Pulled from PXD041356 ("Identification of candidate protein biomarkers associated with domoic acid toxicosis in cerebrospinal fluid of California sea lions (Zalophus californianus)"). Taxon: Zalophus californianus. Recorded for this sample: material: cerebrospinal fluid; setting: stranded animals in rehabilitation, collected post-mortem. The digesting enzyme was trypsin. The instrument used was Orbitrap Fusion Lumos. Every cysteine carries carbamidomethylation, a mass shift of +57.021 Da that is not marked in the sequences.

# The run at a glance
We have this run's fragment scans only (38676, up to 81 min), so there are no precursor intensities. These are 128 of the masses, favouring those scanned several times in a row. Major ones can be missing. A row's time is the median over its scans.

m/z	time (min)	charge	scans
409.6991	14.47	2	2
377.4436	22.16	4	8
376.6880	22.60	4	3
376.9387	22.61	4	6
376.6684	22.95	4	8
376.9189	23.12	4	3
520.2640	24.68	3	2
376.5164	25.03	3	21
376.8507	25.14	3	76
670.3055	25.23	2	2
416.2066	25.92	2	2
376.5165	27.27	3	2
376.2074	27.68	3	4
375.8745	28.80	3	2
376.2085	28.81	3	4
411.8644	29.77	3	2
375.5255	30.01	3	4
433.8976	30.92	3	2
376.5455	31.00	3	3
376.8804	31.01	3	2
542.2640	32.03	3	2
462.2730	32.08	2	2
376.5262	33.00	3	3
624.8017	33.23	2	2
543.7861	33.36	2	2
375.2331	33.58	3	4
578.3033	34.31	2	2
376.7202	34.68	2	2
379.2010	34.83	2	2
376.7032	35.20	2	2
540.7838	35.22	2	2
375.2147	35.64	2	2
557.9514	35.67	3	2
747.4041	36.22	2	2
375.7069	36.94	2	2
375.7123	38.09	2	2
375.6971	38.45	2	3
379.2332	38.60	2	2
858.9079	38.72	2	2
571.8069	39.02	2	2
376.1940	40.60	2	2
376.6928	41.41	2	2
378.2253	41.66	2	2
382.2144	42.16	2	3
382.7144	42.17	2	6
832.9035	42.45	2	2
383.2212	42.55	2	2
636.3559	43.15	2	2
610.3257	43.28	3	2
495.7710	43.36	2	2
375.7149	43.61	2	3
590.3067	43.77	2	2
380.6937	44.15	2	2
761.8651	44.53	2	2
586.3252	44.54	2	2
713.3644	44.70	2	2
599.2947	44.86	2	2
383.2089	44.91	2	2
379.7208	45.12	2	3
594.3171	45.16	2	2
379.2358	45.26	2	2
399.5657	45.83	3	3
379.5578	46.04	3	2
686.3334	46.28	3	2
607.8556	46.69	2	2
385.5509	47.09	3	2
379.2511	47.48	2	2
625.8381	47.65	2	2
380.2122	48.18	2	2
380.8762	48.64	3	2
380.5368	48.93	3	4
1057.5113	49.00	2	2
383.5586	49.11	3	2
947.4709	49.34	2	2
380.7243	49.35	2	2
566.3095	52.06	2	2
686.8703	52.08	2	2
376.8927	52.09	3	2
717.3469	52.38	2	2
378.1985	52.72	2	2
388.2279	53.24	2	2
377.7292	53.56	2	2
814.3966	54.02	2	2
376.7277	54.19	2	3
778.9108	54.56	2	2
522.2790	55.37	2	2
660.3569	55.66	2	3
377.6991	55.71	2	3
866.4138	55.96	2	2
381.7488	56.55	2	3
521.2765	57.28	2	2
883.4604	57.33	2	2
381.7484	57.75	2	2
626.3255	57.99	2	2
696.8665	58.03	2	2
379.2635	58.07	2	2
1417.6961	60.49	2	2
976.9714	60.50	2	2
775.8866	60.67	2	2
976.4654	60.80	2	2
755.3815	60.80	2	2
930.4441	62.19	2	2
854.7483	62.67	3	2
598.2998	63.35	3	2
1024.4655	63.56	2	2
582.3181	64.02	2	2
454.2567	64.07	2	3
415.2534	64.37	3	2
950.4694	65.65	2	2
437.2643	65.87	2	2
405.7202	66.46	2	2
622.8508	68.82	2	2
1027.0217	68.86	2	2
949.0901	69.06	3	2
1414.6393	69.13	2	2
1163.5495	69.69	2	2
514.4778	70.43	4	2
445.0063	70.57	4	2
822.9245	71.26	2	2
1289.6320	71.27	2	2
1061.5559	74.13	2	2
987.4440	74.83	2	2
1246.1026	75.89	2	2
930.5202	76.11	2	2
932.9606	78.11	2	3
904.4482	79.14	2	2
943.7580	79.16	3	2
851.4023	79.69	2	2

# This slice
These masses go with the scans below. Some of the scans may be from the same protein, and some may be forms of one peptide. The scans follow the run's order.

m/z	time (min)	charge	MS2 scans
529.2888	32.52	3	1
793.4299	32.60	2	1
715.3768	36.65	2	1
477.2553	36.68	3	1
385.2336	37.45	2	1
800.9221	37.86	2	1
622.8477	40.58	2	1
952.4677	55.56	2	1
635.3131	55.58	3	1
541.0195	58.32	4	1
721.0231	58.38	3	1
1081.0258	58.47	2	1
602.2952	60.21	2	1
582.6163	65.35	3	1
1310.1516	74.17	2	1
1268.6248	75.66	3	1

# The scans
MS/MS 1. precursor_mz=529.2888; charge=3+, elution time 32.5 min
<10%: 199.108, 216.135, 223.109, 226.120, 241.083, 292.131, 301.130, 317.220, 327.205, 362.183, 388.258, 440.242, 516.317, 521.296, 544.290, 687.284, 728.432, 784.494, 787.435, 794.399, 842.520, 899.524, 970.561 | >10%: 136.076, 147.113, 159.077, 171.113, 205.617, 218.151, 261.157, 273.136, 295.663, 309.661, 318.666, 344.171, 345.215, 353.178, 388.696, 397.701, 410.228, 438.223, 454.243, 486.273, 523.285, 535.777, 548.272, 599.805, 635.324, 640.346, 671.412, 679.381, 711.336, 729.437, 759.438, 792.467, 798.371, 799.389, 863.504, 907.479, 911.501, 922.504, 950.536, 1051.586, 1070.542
Leading candidate: RGSHPTSALYQAVAK [0.99]
Peak annotations: [(136.076, "immonium Y"), (147.113, "y1"), (159.077, "internal SA"), (171.113, "internal AV"), (199.108, "internal PT"), (218.151, "y2"), (292.131, "internal YQ"), (309.661, "b6-H2O^2"), (317.220, "y3"), (318.666, "b6^2"), (353.178, "b7-H2O^2"), (362.183, "b7^2"), (388.258, "y4"), (388.696, "b8-H2O^2"), (397.701, "b8^2"), (410.228, "a4"), (438.223, "b4"), (454.243, "b9^2"), (516.317, "y5"), (523.285, "p-H2O^3"), (535.777, "b10^2"), (599.805, "b11^2"), (635.324, "b12^2"), (679.381, "y6"), (792.467, "y7"), (794.399, "b8"), (863.504, "y8"), (907.479, "b9"), (950.536, "y9"), (1051.586, "y10"), (1070.542, "b10")]
Probable second peptide in the scan: KTGQAPGFSYTDANK, 3+, precursor 528.93. Ions: y2 261.157, b5 486.273, y5 548.272, b7 640.346, y6 711.336, y7 798.371

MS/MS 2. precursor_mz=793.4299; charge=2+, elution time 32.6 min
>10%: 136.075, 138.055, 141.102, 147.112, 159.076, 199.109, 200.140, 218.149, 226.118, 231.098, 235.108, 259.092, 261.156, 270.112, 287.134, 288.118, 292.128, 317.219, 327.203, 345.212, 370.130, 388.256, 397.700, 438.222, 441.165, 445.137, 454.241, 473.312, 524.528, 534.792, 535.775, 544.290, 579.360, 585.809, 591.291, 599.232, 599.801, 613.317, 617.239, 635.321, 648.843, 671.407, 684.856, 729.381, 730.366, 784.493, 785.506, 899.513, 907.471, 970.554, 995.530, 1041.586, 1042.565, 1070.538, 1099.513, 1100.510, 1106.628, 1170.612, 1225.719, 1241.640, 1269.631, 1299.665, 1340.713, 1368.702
Same neutral mass as scan 1, at another charge and at about the same time. The peaks in common include scan 1's b10, b10^2, b11^2, b12^2, y1, y2, y3 and y4.
Leading candidate: RGSHPTSALYQAVAK [0.99]
Peak annotations: [(136.075, "immonium Y"), (147.112, "y1"), (200.140, "y2-H2O"), (218.149, "y2"), (317.219, "y3"), (388.256, "y4"), (397.700, "b8^2"), (438.222, "b4"), (454.241, "b9^2"), (535.775, "b10^2"), (591.291, "b11-NH3^2"), (599.801, "b11^2"), (635.321, "b12^2"), (684.856, "b13^2"), (907.471, "b9"), (1070.538, "b10"), (1241.640, "a12"), (1269.631, "b12"), (1340.713, "a13"), (1368.702, "b13")]
Probable second peptide in the scan: SAEEEAADLPTKPTK, 2+, precursor 793.90. Ions: b2 159.076, b3 288.118, y3 345.212, y4 473.312, b6 617.239, y6 671.407, y7 784.493, y9 970.554

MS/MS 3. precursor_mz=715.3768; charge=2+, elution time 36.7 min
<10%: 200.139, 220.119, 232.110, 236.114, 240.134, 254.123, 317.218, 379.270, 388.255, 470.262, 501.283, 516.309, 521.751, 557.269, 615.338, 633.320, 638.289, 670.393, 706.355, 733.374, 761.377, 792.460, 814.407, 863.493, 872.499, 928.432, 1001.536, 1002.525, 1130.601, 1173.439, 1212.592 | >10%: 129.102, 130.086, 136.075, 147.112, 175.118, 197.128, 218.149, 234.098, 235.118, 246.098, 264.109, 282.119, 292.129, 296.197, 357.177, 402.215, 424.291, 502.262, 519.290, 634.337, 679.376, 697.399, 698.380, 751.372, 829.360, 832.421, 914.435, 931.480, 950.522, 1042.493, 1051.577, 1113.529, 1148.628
Compared with scan 1, the neutral mass is about 156.11 Da lighter. Shared peaks include that scan's y3, y4, y5, y6, y7, y8, y9 and y10. Shifted by that mass, divided by the ion's charge: scan 1's b4 to 282.119 (b3 here), b8 to 638.289 (b7 here), b9 to 751.372 (b8 here), b10 to 914.435 (b9 here), b11^2 to 521.751 (b10^2 here).
Leading candidate: GSHPTSALYQAVAK [0.99]
Peak annotations: [(129.102, "y1-H2O"), (130.086, "y1-NH3"), (136.075, "immonium Y"), (147.112, "y1"), (200.139, "y2-H2O"), (218.149, "y2"), (235.118, "internal HP"), (254.123, "a3"), (264.109, "b3-H2O"), (282.119, "b3"), (292.129, "internal YQ"), (317.218, "y3"), (357.177, "internal PTSA"), (388.255, "y4"), (470.262, "internal PTSAL"), (516.309, "y5"), (521.751, "b10^2"), (557.269, "b11^2"), (633.320, "b13-H2O^2"), (634.337, "y12-H2O^2"), (638.289, "b7"), (679.376, "y6"), (751.372, "b8"), (792.460, "y7"), (863.493, "y8"), (914.435, "b9"), (950.522, "y9"), (1042.493, "b10"), (1051.577, "y10"), (1113.529, "b11"), (1148.628, "y11"), (1212.592, "b12")]

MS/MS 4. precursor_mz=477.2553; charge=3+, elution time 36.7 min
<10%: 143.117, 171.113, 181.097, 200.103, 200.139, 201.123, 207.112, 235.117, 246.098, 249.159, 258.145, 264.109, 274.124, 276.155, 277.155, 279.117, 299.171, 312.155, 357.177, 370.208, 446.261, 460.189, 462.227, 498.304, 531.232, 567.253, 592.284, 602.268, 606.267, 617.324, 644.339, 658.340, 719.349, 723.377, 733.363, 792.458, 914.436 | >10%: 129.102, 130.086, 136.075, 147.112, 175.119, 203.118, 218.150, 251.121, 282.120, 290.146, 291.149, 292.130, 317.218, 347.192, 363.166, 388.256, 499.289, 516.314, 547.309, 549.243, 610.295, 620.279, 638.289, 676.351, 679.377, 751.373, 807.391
Same neutral mass as scan 3, at another charge and at about the same time. Recurring here: scan 3's b9, y1, y2, y3, y4, y5, y6 and y7.
Leading candidate: GSHPTSALYQAVAK [0.99]
Peak annotations: [(129.102, "y1-H2O"), (130.086, "y1-NH3"), (136.075, "immonium Y"), (143.117, "internal AV-CO"), (147.112, "y1"), (171.113, "internal AV"), (200.103, "internal QA"), (200.139, "y2-H2O"), (201.123, "y2-NH3"), (218.150, "y2"), (235.117, "internal HP"), (249.159, "internal LY-CO"), (264.109, "b3-H2O"), (277.155, "internal LY"), (282.120, "b3"), (292.130, "internal YQ"), (299.171, "internal QAV"), (317.218, "y3"), (357.177, "internal PTSA"), (363.166, "internal YQA"), (370.208, "internal QAVA"), (388.256, "y4"), (499.289, "y5-NH3"), (516.314, "y5"), (549.243, "b6-H2O"), (567.253, "b6"), (610.295, "a7"), (620.279, "b7-H2O"), (638.289, "b7"), (679.377, "y6"), (723.377, "a8"), (733.363, "b8-H2O"), (751.373, "b8"), (792.458, "y7"), (914.436, "b9")]

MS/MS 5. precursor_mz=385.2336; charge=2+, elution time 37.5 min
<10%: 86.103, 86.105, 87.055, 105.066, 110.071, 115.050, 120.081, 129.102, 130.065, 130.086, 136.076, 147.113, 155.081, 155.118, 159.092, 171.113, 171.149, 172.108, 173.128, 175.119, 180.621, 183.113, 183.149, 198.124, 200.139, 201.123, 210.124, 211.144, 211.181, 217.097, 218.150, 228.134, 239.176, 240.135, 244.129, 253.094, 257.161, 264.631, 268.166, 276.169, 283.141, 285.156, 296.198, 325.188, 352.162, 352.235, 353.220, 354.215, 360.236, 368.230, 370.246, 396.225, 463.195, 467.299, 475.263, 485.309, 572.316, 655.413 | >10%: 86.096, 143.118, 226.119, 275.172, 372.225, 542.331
Leading candidate: GGLGLPGAK [0.99]
Peak annotations: [(86.096, "immonium L/I"), (87.055, "a2"), (115.050, "b2"), (129.102, "y1-H2O"), (130.086, "y1-NH3"), (143.118, "internal GL-CO"), (147.113, "y1"), (155.081, "internal PG"), (171.113, "internal GL"), (183.149, "internal LP-CO"), (200.139, "a3"), (201.123, "y2-NH3"), (210.124, "b3-H2O"), (211.144, "internal LP"), (218.150, "y2"), (226.119, "internal PGA"), (228.134, "b3"), (257.161, "y3-H2O"), (268.166, "internal GLP"), (275.172, "y3"), (285.156, "b4"), (325.188, "internal GLPG"), (354.215, "y4-H2O"), (372.225, "y4"), (485.309, "y5"), (542.331, "y6"), (655.413, "y7")]

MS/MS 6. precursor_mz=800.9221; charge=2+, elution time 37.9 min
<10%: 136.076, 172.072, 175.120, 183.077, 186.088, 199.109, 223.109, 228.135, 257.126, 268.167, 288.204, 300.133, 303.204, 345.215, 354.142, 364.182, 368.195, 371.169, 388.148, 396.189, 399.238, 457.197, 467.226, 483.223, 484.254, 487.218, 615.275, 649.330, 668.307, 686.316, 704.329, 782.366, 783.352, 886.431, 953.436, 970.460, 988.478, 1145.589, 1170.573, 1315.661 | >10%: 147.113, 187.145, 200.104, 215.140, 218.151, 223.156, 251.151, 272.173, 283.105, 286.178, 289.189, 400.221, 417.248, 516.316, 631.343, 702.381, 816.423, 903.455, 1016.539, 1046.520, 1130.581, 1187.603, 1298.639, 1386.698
Leading candidate: TIAQGNLSNADVQAAK [0.99]
Peak annotations: [(147.113, "y1"), (172.072, "internal GN"), (186.088, "internal QG"), (187.145, "a2"), (200.104, "internal AQ"), (215.140, "b2"), (218.151, "y2"), (228.135, "internal NL"), (257.126, "internal AQG"), (268.167, "b3-H2O"), (286.178, "b3"), (289.189, "y3"), (300.133, "internal QGN"), (371.169, "internal AQGN"), (388.148, "internal SNAD"), (399.238, "y4-H2O"), (400.221, "y4-NH3"), (417.248, "y4"), (516.316, "y5"), (631.343, "y6"), (649.330, "y13-H2O^2"), (702.381, "y7"), (816.423, "y8"), (886.431, "y9-NH3"), (903.455, "y9"), (1016.539, "y10"), (1130.581, "y11"), (1170.573, "y12-NH3"), (1187.603, "y12"), (1298.639, "y13-NH3"), (1315.661, "y13"), (1386.698, "y14")]
Probable second peptide in the scan: TPEEVTQISQEGQR, 2+, precursor 801.40. Ions: y1 175.120, b2 199.109, b4 457.197, y6 704.329, y9 1046.520, y10 1145.589

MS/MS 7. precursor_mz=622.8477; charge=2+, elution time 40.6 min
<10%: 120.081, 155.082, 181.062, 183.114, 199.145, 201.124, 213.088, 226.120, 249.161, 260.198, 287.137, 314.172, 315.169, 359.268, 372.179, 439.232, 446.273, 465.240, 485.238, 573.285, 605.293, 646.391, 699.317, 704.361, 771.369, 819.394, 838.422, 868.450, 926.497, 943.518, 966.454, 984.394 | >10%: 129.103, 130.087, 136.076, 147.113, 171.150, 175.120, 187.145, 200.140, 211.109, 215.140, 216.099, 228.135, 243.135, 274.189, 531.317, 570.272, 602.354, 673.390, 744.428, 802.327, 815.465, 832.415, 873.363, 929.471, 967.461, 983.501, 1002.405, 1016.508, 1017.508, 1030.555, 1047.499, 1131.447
Leading candidate: TISQAAAAGDVIK [0.99]
Peak annotations: [(129.103, "y1-H2O"), (130.087, "y1-NH3"), (147.113, "y1"), (187.145, "a2"), (215.140, "b2"), (260.198, "y2"), (287.137, "internal SQA"), (359.268, "y3"), (531.317, "y5"), (602.354, "y6"), (673.390, "y7"), (744.428, "y8"), (815.465, "y9"), (926.497, "y10-NH3"), (943.518, "y10"), (1030.555, "y11")]

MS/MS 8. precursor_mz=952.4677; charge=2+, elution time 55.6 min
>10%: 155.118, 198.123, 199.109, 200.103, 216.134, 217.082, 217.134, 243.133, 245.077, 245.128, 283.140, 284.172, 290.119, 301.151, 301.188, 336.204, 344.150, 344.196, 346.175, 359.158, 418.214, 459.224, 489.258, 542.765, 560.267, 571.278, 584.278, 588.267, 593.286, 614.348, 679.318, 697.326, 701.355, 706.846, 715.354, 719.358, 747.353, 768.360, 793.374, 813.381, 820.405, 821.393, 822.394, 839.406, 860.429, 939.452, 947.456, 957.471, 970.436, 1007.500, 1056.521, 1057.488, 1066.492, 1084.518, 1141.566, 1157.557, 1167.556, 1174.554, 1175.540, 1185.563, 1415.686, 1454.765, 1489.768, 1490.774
Leading candidate: KSMAASGNLSHTPFVDEL [0.99]
Peak annotations: [(198.123, "b2-H2O"), (199.109, "b2-NH3"), (216.134, "b2"), (243.133, "y2-H2O"), (290.119, "internal SMA"), (344.196, "internal PFV"), (346.175, "internal TPF"), (418.214, "b4"), (459.224, "internal PFVD"), (489.258, "b5"), (542.765, "b11^2"), (584.278, "b12-H2O^2"), (588.267, "internal PFVDE"), (593.286, "b12^2"), (701.355, "y6-H2O"), (706.846, "b14-NH3^2"), (715.354, "b14^2"), (719.358, "y6"), (747.353, "b8"), (813.381, "b16-H2O^2"), (820.405, "y7"), (822.394, "b16^2"), (860.429, "b9"), (939.452, "y8-H2O"), (947.456, "b10"), (957.471, "y8"), (1056.521, "a11"), (1066.492, "b11-H2O"), (1084.518, "b11"), (1167.556, "b12-H2O"), (1185.563, "b12"), (1415.686, "y13")]

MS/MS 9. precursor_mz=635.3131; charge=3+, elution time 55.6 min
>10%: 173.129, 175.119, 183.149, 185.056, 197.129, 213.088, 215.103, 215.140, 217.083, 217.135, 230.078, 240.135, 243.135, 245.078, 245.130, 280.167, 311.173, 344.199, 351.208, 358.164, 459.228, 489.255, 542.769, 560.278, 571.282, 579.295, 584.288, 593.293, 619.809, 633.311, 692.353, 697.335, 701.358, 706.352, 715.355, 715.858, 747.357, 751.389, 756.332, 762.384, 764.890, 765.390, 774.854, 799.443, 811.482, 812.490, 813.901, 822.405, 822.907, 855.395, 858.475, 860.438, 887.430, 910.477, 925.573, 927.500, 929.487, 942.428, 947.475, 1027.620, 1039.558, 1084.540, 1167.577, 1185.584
The same neutral mass as scan 8, in a different charge state and at about the same time. Recurring here: scan 8's b9, b10, b11, b11^2, b12, b12^2, b14^2 and b16^2.
Leading candidate: KSMAASGNLSHTPFVDEL [0.99]
Peak annotations: [(243.135, "y2-H2O"), (245.130, "b5^2"), (344.199, "internal PFV"), (358.164, "y3-H2O"), (459.228, "internal PFVD"), (489.255, "b5"), (542.769, "b11^2"), (579.295, "y10^2"), (584.288, "b12-H2O^2"), (593.293, "b12^2"), (633.311, "b7"), (701.358, "y6-H2O"), (706.352, "b14-H2O^2"), (715.355, "b14^2"), (715.858, "b14^2+i"), (747.357, "b8"), (764.890, "b15^2"), (765.390, "b15^2+i"), (813.901, "b16-NH3^2"), (822.405, "b16^2"), (822.907, "b16^2+i"), (860.438, "b9"), (947.475, "b10"), (1084.540, "b11"), (1167.577, "b12-H2O"), (1185.584, "b12")]

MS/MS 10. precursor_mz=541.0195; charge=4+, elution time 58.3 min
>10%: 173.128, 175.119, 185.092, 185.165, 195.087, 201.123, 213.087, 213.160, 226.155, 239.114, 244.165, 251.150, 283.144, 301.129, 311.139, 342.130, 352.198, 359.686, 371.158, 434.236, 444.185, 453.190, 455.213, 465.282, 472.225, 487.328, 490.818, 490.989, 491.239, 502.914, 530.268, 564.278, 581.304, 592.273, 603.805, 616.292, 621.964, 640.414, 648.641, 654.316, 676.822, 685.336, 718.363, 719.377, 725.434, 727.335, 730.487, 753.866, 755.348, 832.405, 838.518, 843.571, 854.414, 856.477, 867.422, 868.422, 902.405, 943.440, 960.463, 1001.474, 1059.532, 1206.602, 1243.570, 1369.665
Leading candidate: VTPDELHYFVQNHFTSAR [0.99]
Peak annotations: [(173.128, "a2"), (175.119, "y1"), (185.092, "internal PD-CO"), (201.123, "b2"), (213.087, "internal PD"), (251.150, "internal LH"), (283.144, "internal YF-CO"), (301.129, "internal HY"), (311.139, "internal YF"), (342.130, "internal PDE"), (359.686, "y6^2"), (434.236, "y4"), (455.213, "internal PDEL"), (472.225, "y8-NH3^2"), (490.989, "y16^4"), (491.239, "y16^4+i"), (502.914, "y12^3"), (530.268, "y9^2"), (564.278, "y5-NH3"), (581.304, "y5"), (592.273, "internal PDELH"), (603.805, "y10^2"), (621.964, "y15^3"), (654.316, "y16^3"), (676.822, "y11-NH3^2"), (685.336, "y11^2"), (718.363, "y6"), (753.866, "y12^2"), (832.405, "y7"), (943.440, "y8-NH3"), (960.463, "y8"), (1059.532, "y9"), (1206.602, "y10"), (1369.665, "y11")]
Probable second peptide in the scan: THILLFLPK, 2+, precursor 541.34. Ions: b2 239.114, y2 244.165, b3 352.198, b4 465.282, b6 725.434, y6 730.487, b7 838.518, y7 843.571

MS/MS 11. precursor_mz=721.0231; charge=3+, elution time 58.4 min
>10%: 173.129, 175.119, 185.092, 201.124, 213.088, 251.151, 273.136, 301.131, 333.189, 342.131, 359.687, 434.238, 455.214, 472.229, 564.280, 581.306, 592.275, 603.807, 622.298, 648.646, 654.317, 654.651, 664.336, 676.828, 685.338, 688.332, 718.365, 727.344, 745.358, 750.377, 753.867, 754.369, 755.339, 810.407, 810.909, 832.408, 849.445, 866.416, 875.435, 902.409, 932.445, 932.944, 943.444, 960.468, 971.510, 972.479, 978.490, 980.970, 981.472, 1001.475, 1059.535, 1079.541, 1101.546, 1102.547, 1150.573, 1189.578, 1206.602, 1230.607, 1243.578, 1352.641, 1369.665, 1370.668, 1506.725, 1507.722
The same neutral mass as scan 10, in a different charge state and at about the same time. Shared peaks include scan 10's y8, y9, y10, y10^2, y11, y11^2, y12^2 and y16^3.
Leading candidate: VTPDELHYFVQNHFTSAR [0.99]
Peak annotations: [(173.129, "a2"), (175.119, "y1"), (185.092, "internal PD-CO"), (201.124, "b2"), (213.088, "internal PD"), (251.151, "internal LH"), (273.136, "internal HY-CO"), (301.131, "internal HY"), (333.189, "y3"), (342.131, "internal PDE"), (359.687, "y6^2"), (434.238, "y4"), (455.214, "internal PDEL"), (472.229, "y8-NH3^2"), (564.280, "y5-NH3"), (581.306, "y5"), (592.275, "internal PDELH"), (603.807, "y10^2"), (654.317, "y16^3"), (654.651, "y16^3+i"), (676.828, "y11-NH3^2"), (685.338, "y11^2"), (718.365, "y6"), (745.358, "y12-NH3^2"), (753.867, "y12^2"), (754.369, "y12^2+i"), (755.339, "internal PDELHY"), (810.407, "y13^2"), (810.909, "y13^2+i"), (832.408, "y7"), (866.416, "y14-NH3^2"), (932.445, "y15^2"), (932.944, "y15^2+i"), (943.444, "y8-NH3"), (960.468, "y8"), (980.970, "y16^2"), (981.472, "y16^2+i"), (1059.535, "y9"), (1189.578, "y10-NH3"), (1206.602, "y10"), (1352.641, "y11-NH3"), (1369.665, "y11"), (1370.668, "y11+i"), (1506.725, "y12"), (1507.722, "y12+i")]

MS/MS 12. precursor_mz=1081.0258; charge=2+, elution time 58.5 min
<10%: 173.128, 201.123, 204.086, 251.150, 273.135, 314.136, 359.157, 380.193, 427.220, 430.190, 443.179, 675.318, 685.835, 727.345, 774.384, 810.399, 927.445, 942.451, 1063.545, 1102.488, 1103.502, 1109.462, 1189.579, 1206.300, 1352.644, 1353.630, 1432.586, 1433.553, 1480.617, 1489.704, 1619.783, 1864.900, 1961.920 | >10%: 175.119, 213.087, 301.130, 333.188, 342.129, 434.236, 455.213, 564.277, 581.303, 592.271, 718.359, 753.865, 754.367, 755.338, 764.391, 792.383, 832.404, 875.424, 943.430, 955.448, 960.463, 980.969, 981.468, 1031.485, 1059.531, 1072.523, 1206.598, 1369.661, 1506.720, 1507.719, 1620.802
Same neutral mass as scan 11, at another charge and at about the same time. Recurring here: that scan's y8, y9, y10, y11, y12, y12^2, y13^2 and y16^2.
Leading candidate: VTPDELHYFVQNHFTSAR [0.99]
Peak annotations: [(173.128, "a2"), (175.119, "y1"), (201.123, "b2"), (213.087, "internal PD"), (251.150, "internal LH"), (273.135, "internal HY-CO"), (301.130, "internal HY"), (314.136, "internal TPD"), (333.188, "y3"), (342.129, "internal PDE"), (380.193, "internal ELH"), (434.236, "y4"), (443.179, "internal TPDE"), (455.213, "internal PDEL"), (564.277, "y5-NH3"), (581.303, "y5"), (592.271, "internal PDELH"), (718.359, "y6"), (753.865, "y12^2"), (754.367, "y12^2+i"), (755.338, "internal PDELHY"), (764.391, "a7"), (774.384, "b7-H2O"), (792.383, "b7"), (810.399, "y13^2"), (832.404, "y7"), (942.451, "y8-H2O"), (943.430, "y8-NH3"), (955.448, "b8"), (960.463, "y8"), (980.969, "y16^2"), (981.468, "y16^2+i"), (1031.485, "y17^2"), (1059.531, "y9"), (1189.579, "y10-NH3"), (1206.598, "y10"), (1352.644, "y11-NH3"), (1369.661, "y11"), (1489.704, "y12-NH3"), (1506.720, "y12"), (1507.719, "y12+i")]

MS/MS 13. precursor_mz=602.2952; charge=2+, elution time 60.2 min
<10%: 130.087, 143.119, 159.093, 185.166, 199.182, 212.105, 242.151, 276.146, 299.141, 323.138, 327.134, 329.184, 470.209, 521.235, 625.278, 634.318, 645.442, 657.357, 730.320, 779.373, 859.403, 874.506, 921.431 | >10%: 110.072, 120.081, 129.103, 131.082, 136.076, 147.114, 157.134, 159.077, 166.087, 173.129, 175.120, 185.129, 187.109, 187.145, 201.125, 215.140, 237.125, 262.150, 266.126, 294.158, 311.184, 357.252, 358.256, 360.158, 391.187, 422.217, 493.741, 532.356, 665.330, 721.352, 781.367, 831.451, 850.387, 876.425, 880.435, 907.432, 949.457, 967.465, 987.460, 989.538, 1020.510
Leading candidate: GVHQPFDVSAF [0.99]
Peak annotations: [(110.072, "immonium H"), (120.081, "immonium F"), (129.103, "a2"), (166.087, "y1"), (237.125, "y2"), (276.146, "b3-H2O"), (294.158, "b3"), (360.158, "internal PFD"), (391.187, "b7^2"), (422.217, "b4"), (781.367, "b7"), (880.435, "b8"), (949.457, "b9-H2O"), (967.465, "b9")]

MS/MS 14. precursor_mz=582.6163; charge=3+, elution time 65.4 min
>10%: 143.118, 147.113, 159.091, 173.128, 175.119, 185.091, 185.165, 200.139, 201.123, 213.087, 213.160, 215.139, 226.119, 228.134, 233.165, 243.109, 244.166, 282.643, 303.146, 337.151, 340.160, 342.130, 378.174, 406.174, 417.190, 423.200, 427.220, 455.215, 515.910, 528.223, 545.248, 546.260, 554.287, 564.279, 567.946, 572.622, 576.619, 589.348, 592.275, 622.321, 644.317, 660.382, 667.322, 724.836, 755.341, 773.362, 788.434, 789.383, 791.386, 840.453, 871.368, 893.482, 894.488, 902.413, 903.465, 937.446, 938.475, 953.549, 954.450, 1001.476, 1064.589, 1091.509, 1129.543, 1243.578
Against scan 12, this peptide measures about 415.21 Da lighter. Shared peaks include that scan's b2. Moved by the same mass: scan 12's y6 to 303.146 (y2 here), y7 to 417.190 (y3 here), y8 to 545.248 (y4 here), y9 to 644.317 (y5 here), y10 to 791.386 (y6 here).
Leading candidate: VTPDELHYFVQNHF [0.99]
Peak annotations: [(173.128, "a2"), (201.123, "b2"), (303.146, "y2"), (342.130, "internal PDE"), (417.190, "y3"), (455.215, "internal PDEL"), (515.910, "y12^3"), (528.223, "y4-NH3"), (545.248, "y4"), (546.260, "y8^2"), (576.619, "p-H2O^3"), (592.275, "internal PDELH"), (644.317, "y5"), (667.322, "y10^2"), (724.836, "y11^2"), (755.341, "internal PDELHY"), (773.362, "y12^2"), (791.386, "y6"), (937.446, "b8-H2O"), (954.450, "y7"), (1091.509, "y8")]

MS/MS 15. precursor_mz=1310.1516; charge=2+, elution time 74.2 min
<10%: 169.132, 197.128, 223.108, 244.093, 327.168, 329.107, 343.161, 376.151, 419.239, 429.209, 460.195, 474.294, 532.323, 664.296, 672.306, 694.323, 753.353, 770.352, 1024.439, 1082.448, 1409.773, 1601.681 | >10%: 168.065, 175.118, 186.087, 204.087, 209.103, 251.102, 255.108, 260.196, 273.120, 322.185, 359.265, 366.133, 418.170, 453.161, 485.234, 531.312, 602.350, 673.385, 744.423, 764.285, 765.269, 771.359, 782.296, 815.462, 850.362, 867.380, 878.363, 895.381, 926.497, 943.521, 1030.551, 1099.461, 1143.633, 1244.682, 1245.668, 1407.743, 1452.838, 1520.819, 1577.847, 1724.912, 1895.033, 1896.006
Compared with scan 7, this peptide measures about 1374.61 Da heavier. Shared peaks include that scan's y3, y5, y6, y7, y8, y9, y10 and y11.
Leading candidate: NASYSDSGLFGIYTISQAAAAGDVIK [0.99]
Peak annotations: [(186.087, "b2"), (223.108, "internal SY-CO"), (244.093, "internal AGD"), (251.102, "internal SY"), (255.108, "b3-H2O"), (260.196, "y2"), (273.120, "b3"), (343.161, "internal AGDV"), (359.265, "y3"), (418.170, "b4-H2O"), (453.161, "internal SYSD"), (474.294, "y4"), (531.312, "y5"), (602.350, "y6"), (673.385, "y7"), (744.423, "y8"), (764.285, "b8-H2O"), (765.269, "b8-NH3"), (782.296, "b8"), (815.462, "y9"), (867.380, "a9"), (895.381, "b9"), (926.497, "y10-NH3"), (943.521, "y10"), (1024.439, "b10-H2O"), (1030.551, "y11"), (1082.448, "b11-NH3"), (1099.461, "b11"), (1143.633, "y12"), (1244.682, "y13"), (1407.743, "y14"), (1520.819, "y15"), (1577.847, "y16"), (1724.912, "y17"), (1895.033, "y19")]

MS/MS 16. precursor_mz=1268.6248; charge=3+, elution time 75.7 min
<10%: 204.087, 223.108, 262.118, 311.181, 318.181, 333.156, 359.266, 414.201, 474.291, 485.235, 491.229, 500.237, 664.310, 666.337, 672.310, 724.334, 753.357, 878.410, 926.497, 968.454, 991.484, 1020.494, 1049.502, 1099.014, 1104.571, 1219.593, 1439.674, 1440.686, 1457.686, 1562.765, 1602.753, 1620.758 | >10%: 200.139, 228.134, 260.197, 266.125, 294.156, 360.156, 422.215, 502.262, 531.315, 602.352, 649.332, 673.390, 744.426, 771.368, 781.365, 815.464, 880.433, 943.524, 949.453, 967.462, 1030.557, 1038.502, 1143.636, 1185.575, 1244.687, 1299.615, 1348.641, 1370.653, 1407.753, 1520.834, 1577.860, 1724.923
Against scan 15, this peptide measures about 1184.56 Da heavier. Recurring here: that scan's y10, y11, y12, y13, y14, y15, y16 and y17. Shifted by that mass: that scan's b2 to 1370.653 (b13 here), b3 to 1457.686 (b14 here).
Leading candidate: GVHQPFDVSAFNASYSDSGLFGIYTISQAAAAGDVIK [0.99]
Peak annotations: [(260.197, "y2"), (262.118, "internal FN"), (266.125, "internal HQ"), (294.156, "b3"), (318.181, "internal GLF"), (333.156, "internal AFN"), (359.266, "y3"), (360.156, "internal PFD"), (422.215, "b4"), (474.291, "y4"), (531.315, "y5"), (602.352, "y6"), (666.337, "b6"), (673.390, "y7"), (744.426, "y8"), (781.365, "b7"), (815.464, "y9"), (880.433, "b8"), (926.497, "y10-NH3"), (943.524, "y10"), (949.453, "b9-H2O"), (967.462, "b9"), (1020.494, "b10-H2O"), (1030.557, "y11"), (1038.502, "b10"), (1143.636, "y12"), (1185.575, "b11"), (1244.687, "y13"), (1299.615, "b12"), (1370.653, "b13"), (1407.753, "y14"), (1439.674, "b14-H2O"), (1440.686, "b14-H2O+i"), (1457.686, "b14"), (1520.834, "y15"), (1577.860, "y16"), (1620.758, "b15"), (1724.923, "y17")]
Probable second peptide in the scan: NIIPFDQM[+15.9949]TIEDLNEVFPETR, 2+, precursor 1269.12. Ions: b2 228.134, y4 502.262, y5 649.332, y8 991.484, y9 1104.571, y10 1219.593, y11 1348.641, y13 1562.765

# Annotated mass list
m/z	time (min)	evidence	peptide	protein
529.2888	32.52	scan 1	RGSHPTSALYQAVAK	Cytochrome b-c1 complex subunit 2, mitochondrial (A0A6J2EFB9)
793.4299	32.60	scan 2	RGSHPTSALYQAVAK	Cytochrome b-c1 complex subunit 2, mitochondrial (A0A6J2EFB9)
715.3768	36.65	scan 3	GSHPTSALYQAVAK	Cytochrome b-c1 complex subunit 2, mitochondrial (A0A6J2EFB9)
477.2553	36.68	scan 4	GSHPTSALYQAVAK	Cytochrome b-c1 complex subunit 2, mitochondrial (A0A6J2EFB9)
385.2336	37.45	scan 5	GGLGLPGAK	Cytochrome b-c1 complex subunit 2, mitochondrial (A0A6J2EFB9)
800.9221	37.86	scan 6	TIAQGNLSNADVQAAK	Cytochrome b-c1 complex subunit 2, mitochondrial (A0A6J2EFB9)
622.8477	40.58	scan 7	TISQAAAAGDVIK	Cytochrome b-c1 complex subunit 2, mitochondrial (A0A6J2EFB9)
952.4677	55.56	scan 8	KSMAASGNLSHTPFVDEL	Cytochrome b-c1 complex subunit 2, mitochondrial (A0A6J2EFB9)
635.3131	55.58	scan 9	KSMAASGNLSHTPFVDEL	Cytochrome b-c1 complex subunit 2, mitochondrial (A0A6J2EFB9)
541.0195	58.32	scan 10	VTPDELHYFVQNHFTSAR	Cytochrome b-c1 complex subunit 2, mitochondrial (A0A6J2EFB9)
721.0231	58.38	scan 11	VTPDELHYFVQNHFTSAR	Cytochrome b-c1 complex subunit 2, mitochondrial (A0A6J2EFB9)
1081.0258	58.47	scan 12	VTPDELHYFVQNHFTSAR	Cytochrome b-c1 complex subunit 2, mitochondrial (A0A6J2EFB9)
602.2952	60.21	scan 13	GVHQPFDVSAF	Cytochrome b-c1 complex subunit 2, mitochondrial (A0A6J2EFB9)
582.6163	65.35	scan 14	VTPDELHYFVQNHF	Cytochrome b-c1 complex subunit 2, mitochondrial (A0A6J2EFB9)
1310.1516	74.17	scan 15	NASYSDSGLFGIYTISQAAAAGDVIK	Cytochrome b-c1 complex subunit 2, mitochondrial (A0A6J2EFB9)
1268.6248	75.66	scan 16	GVHQPFDVSAFNASYSDSGLFGIYTISQAAAAGDVIK	Cytochrome b-c1 complex subunit 2, mitochondrial (A0A6J2EFB9)

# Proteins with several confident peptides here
- Scans 1, 2, 3, 4, 5, 6, 7, 8, 9, 10, 11, 12, 13, 14, 15 and 16: 11 peptides of Cytochrome b-c1 complex subunit 2, mitochondrial (LOC113932530, A0A6J2EFB9). These scans cover residues 200-217, 242-250, 301-352, 360-375 and 436-453 of its 453 residues.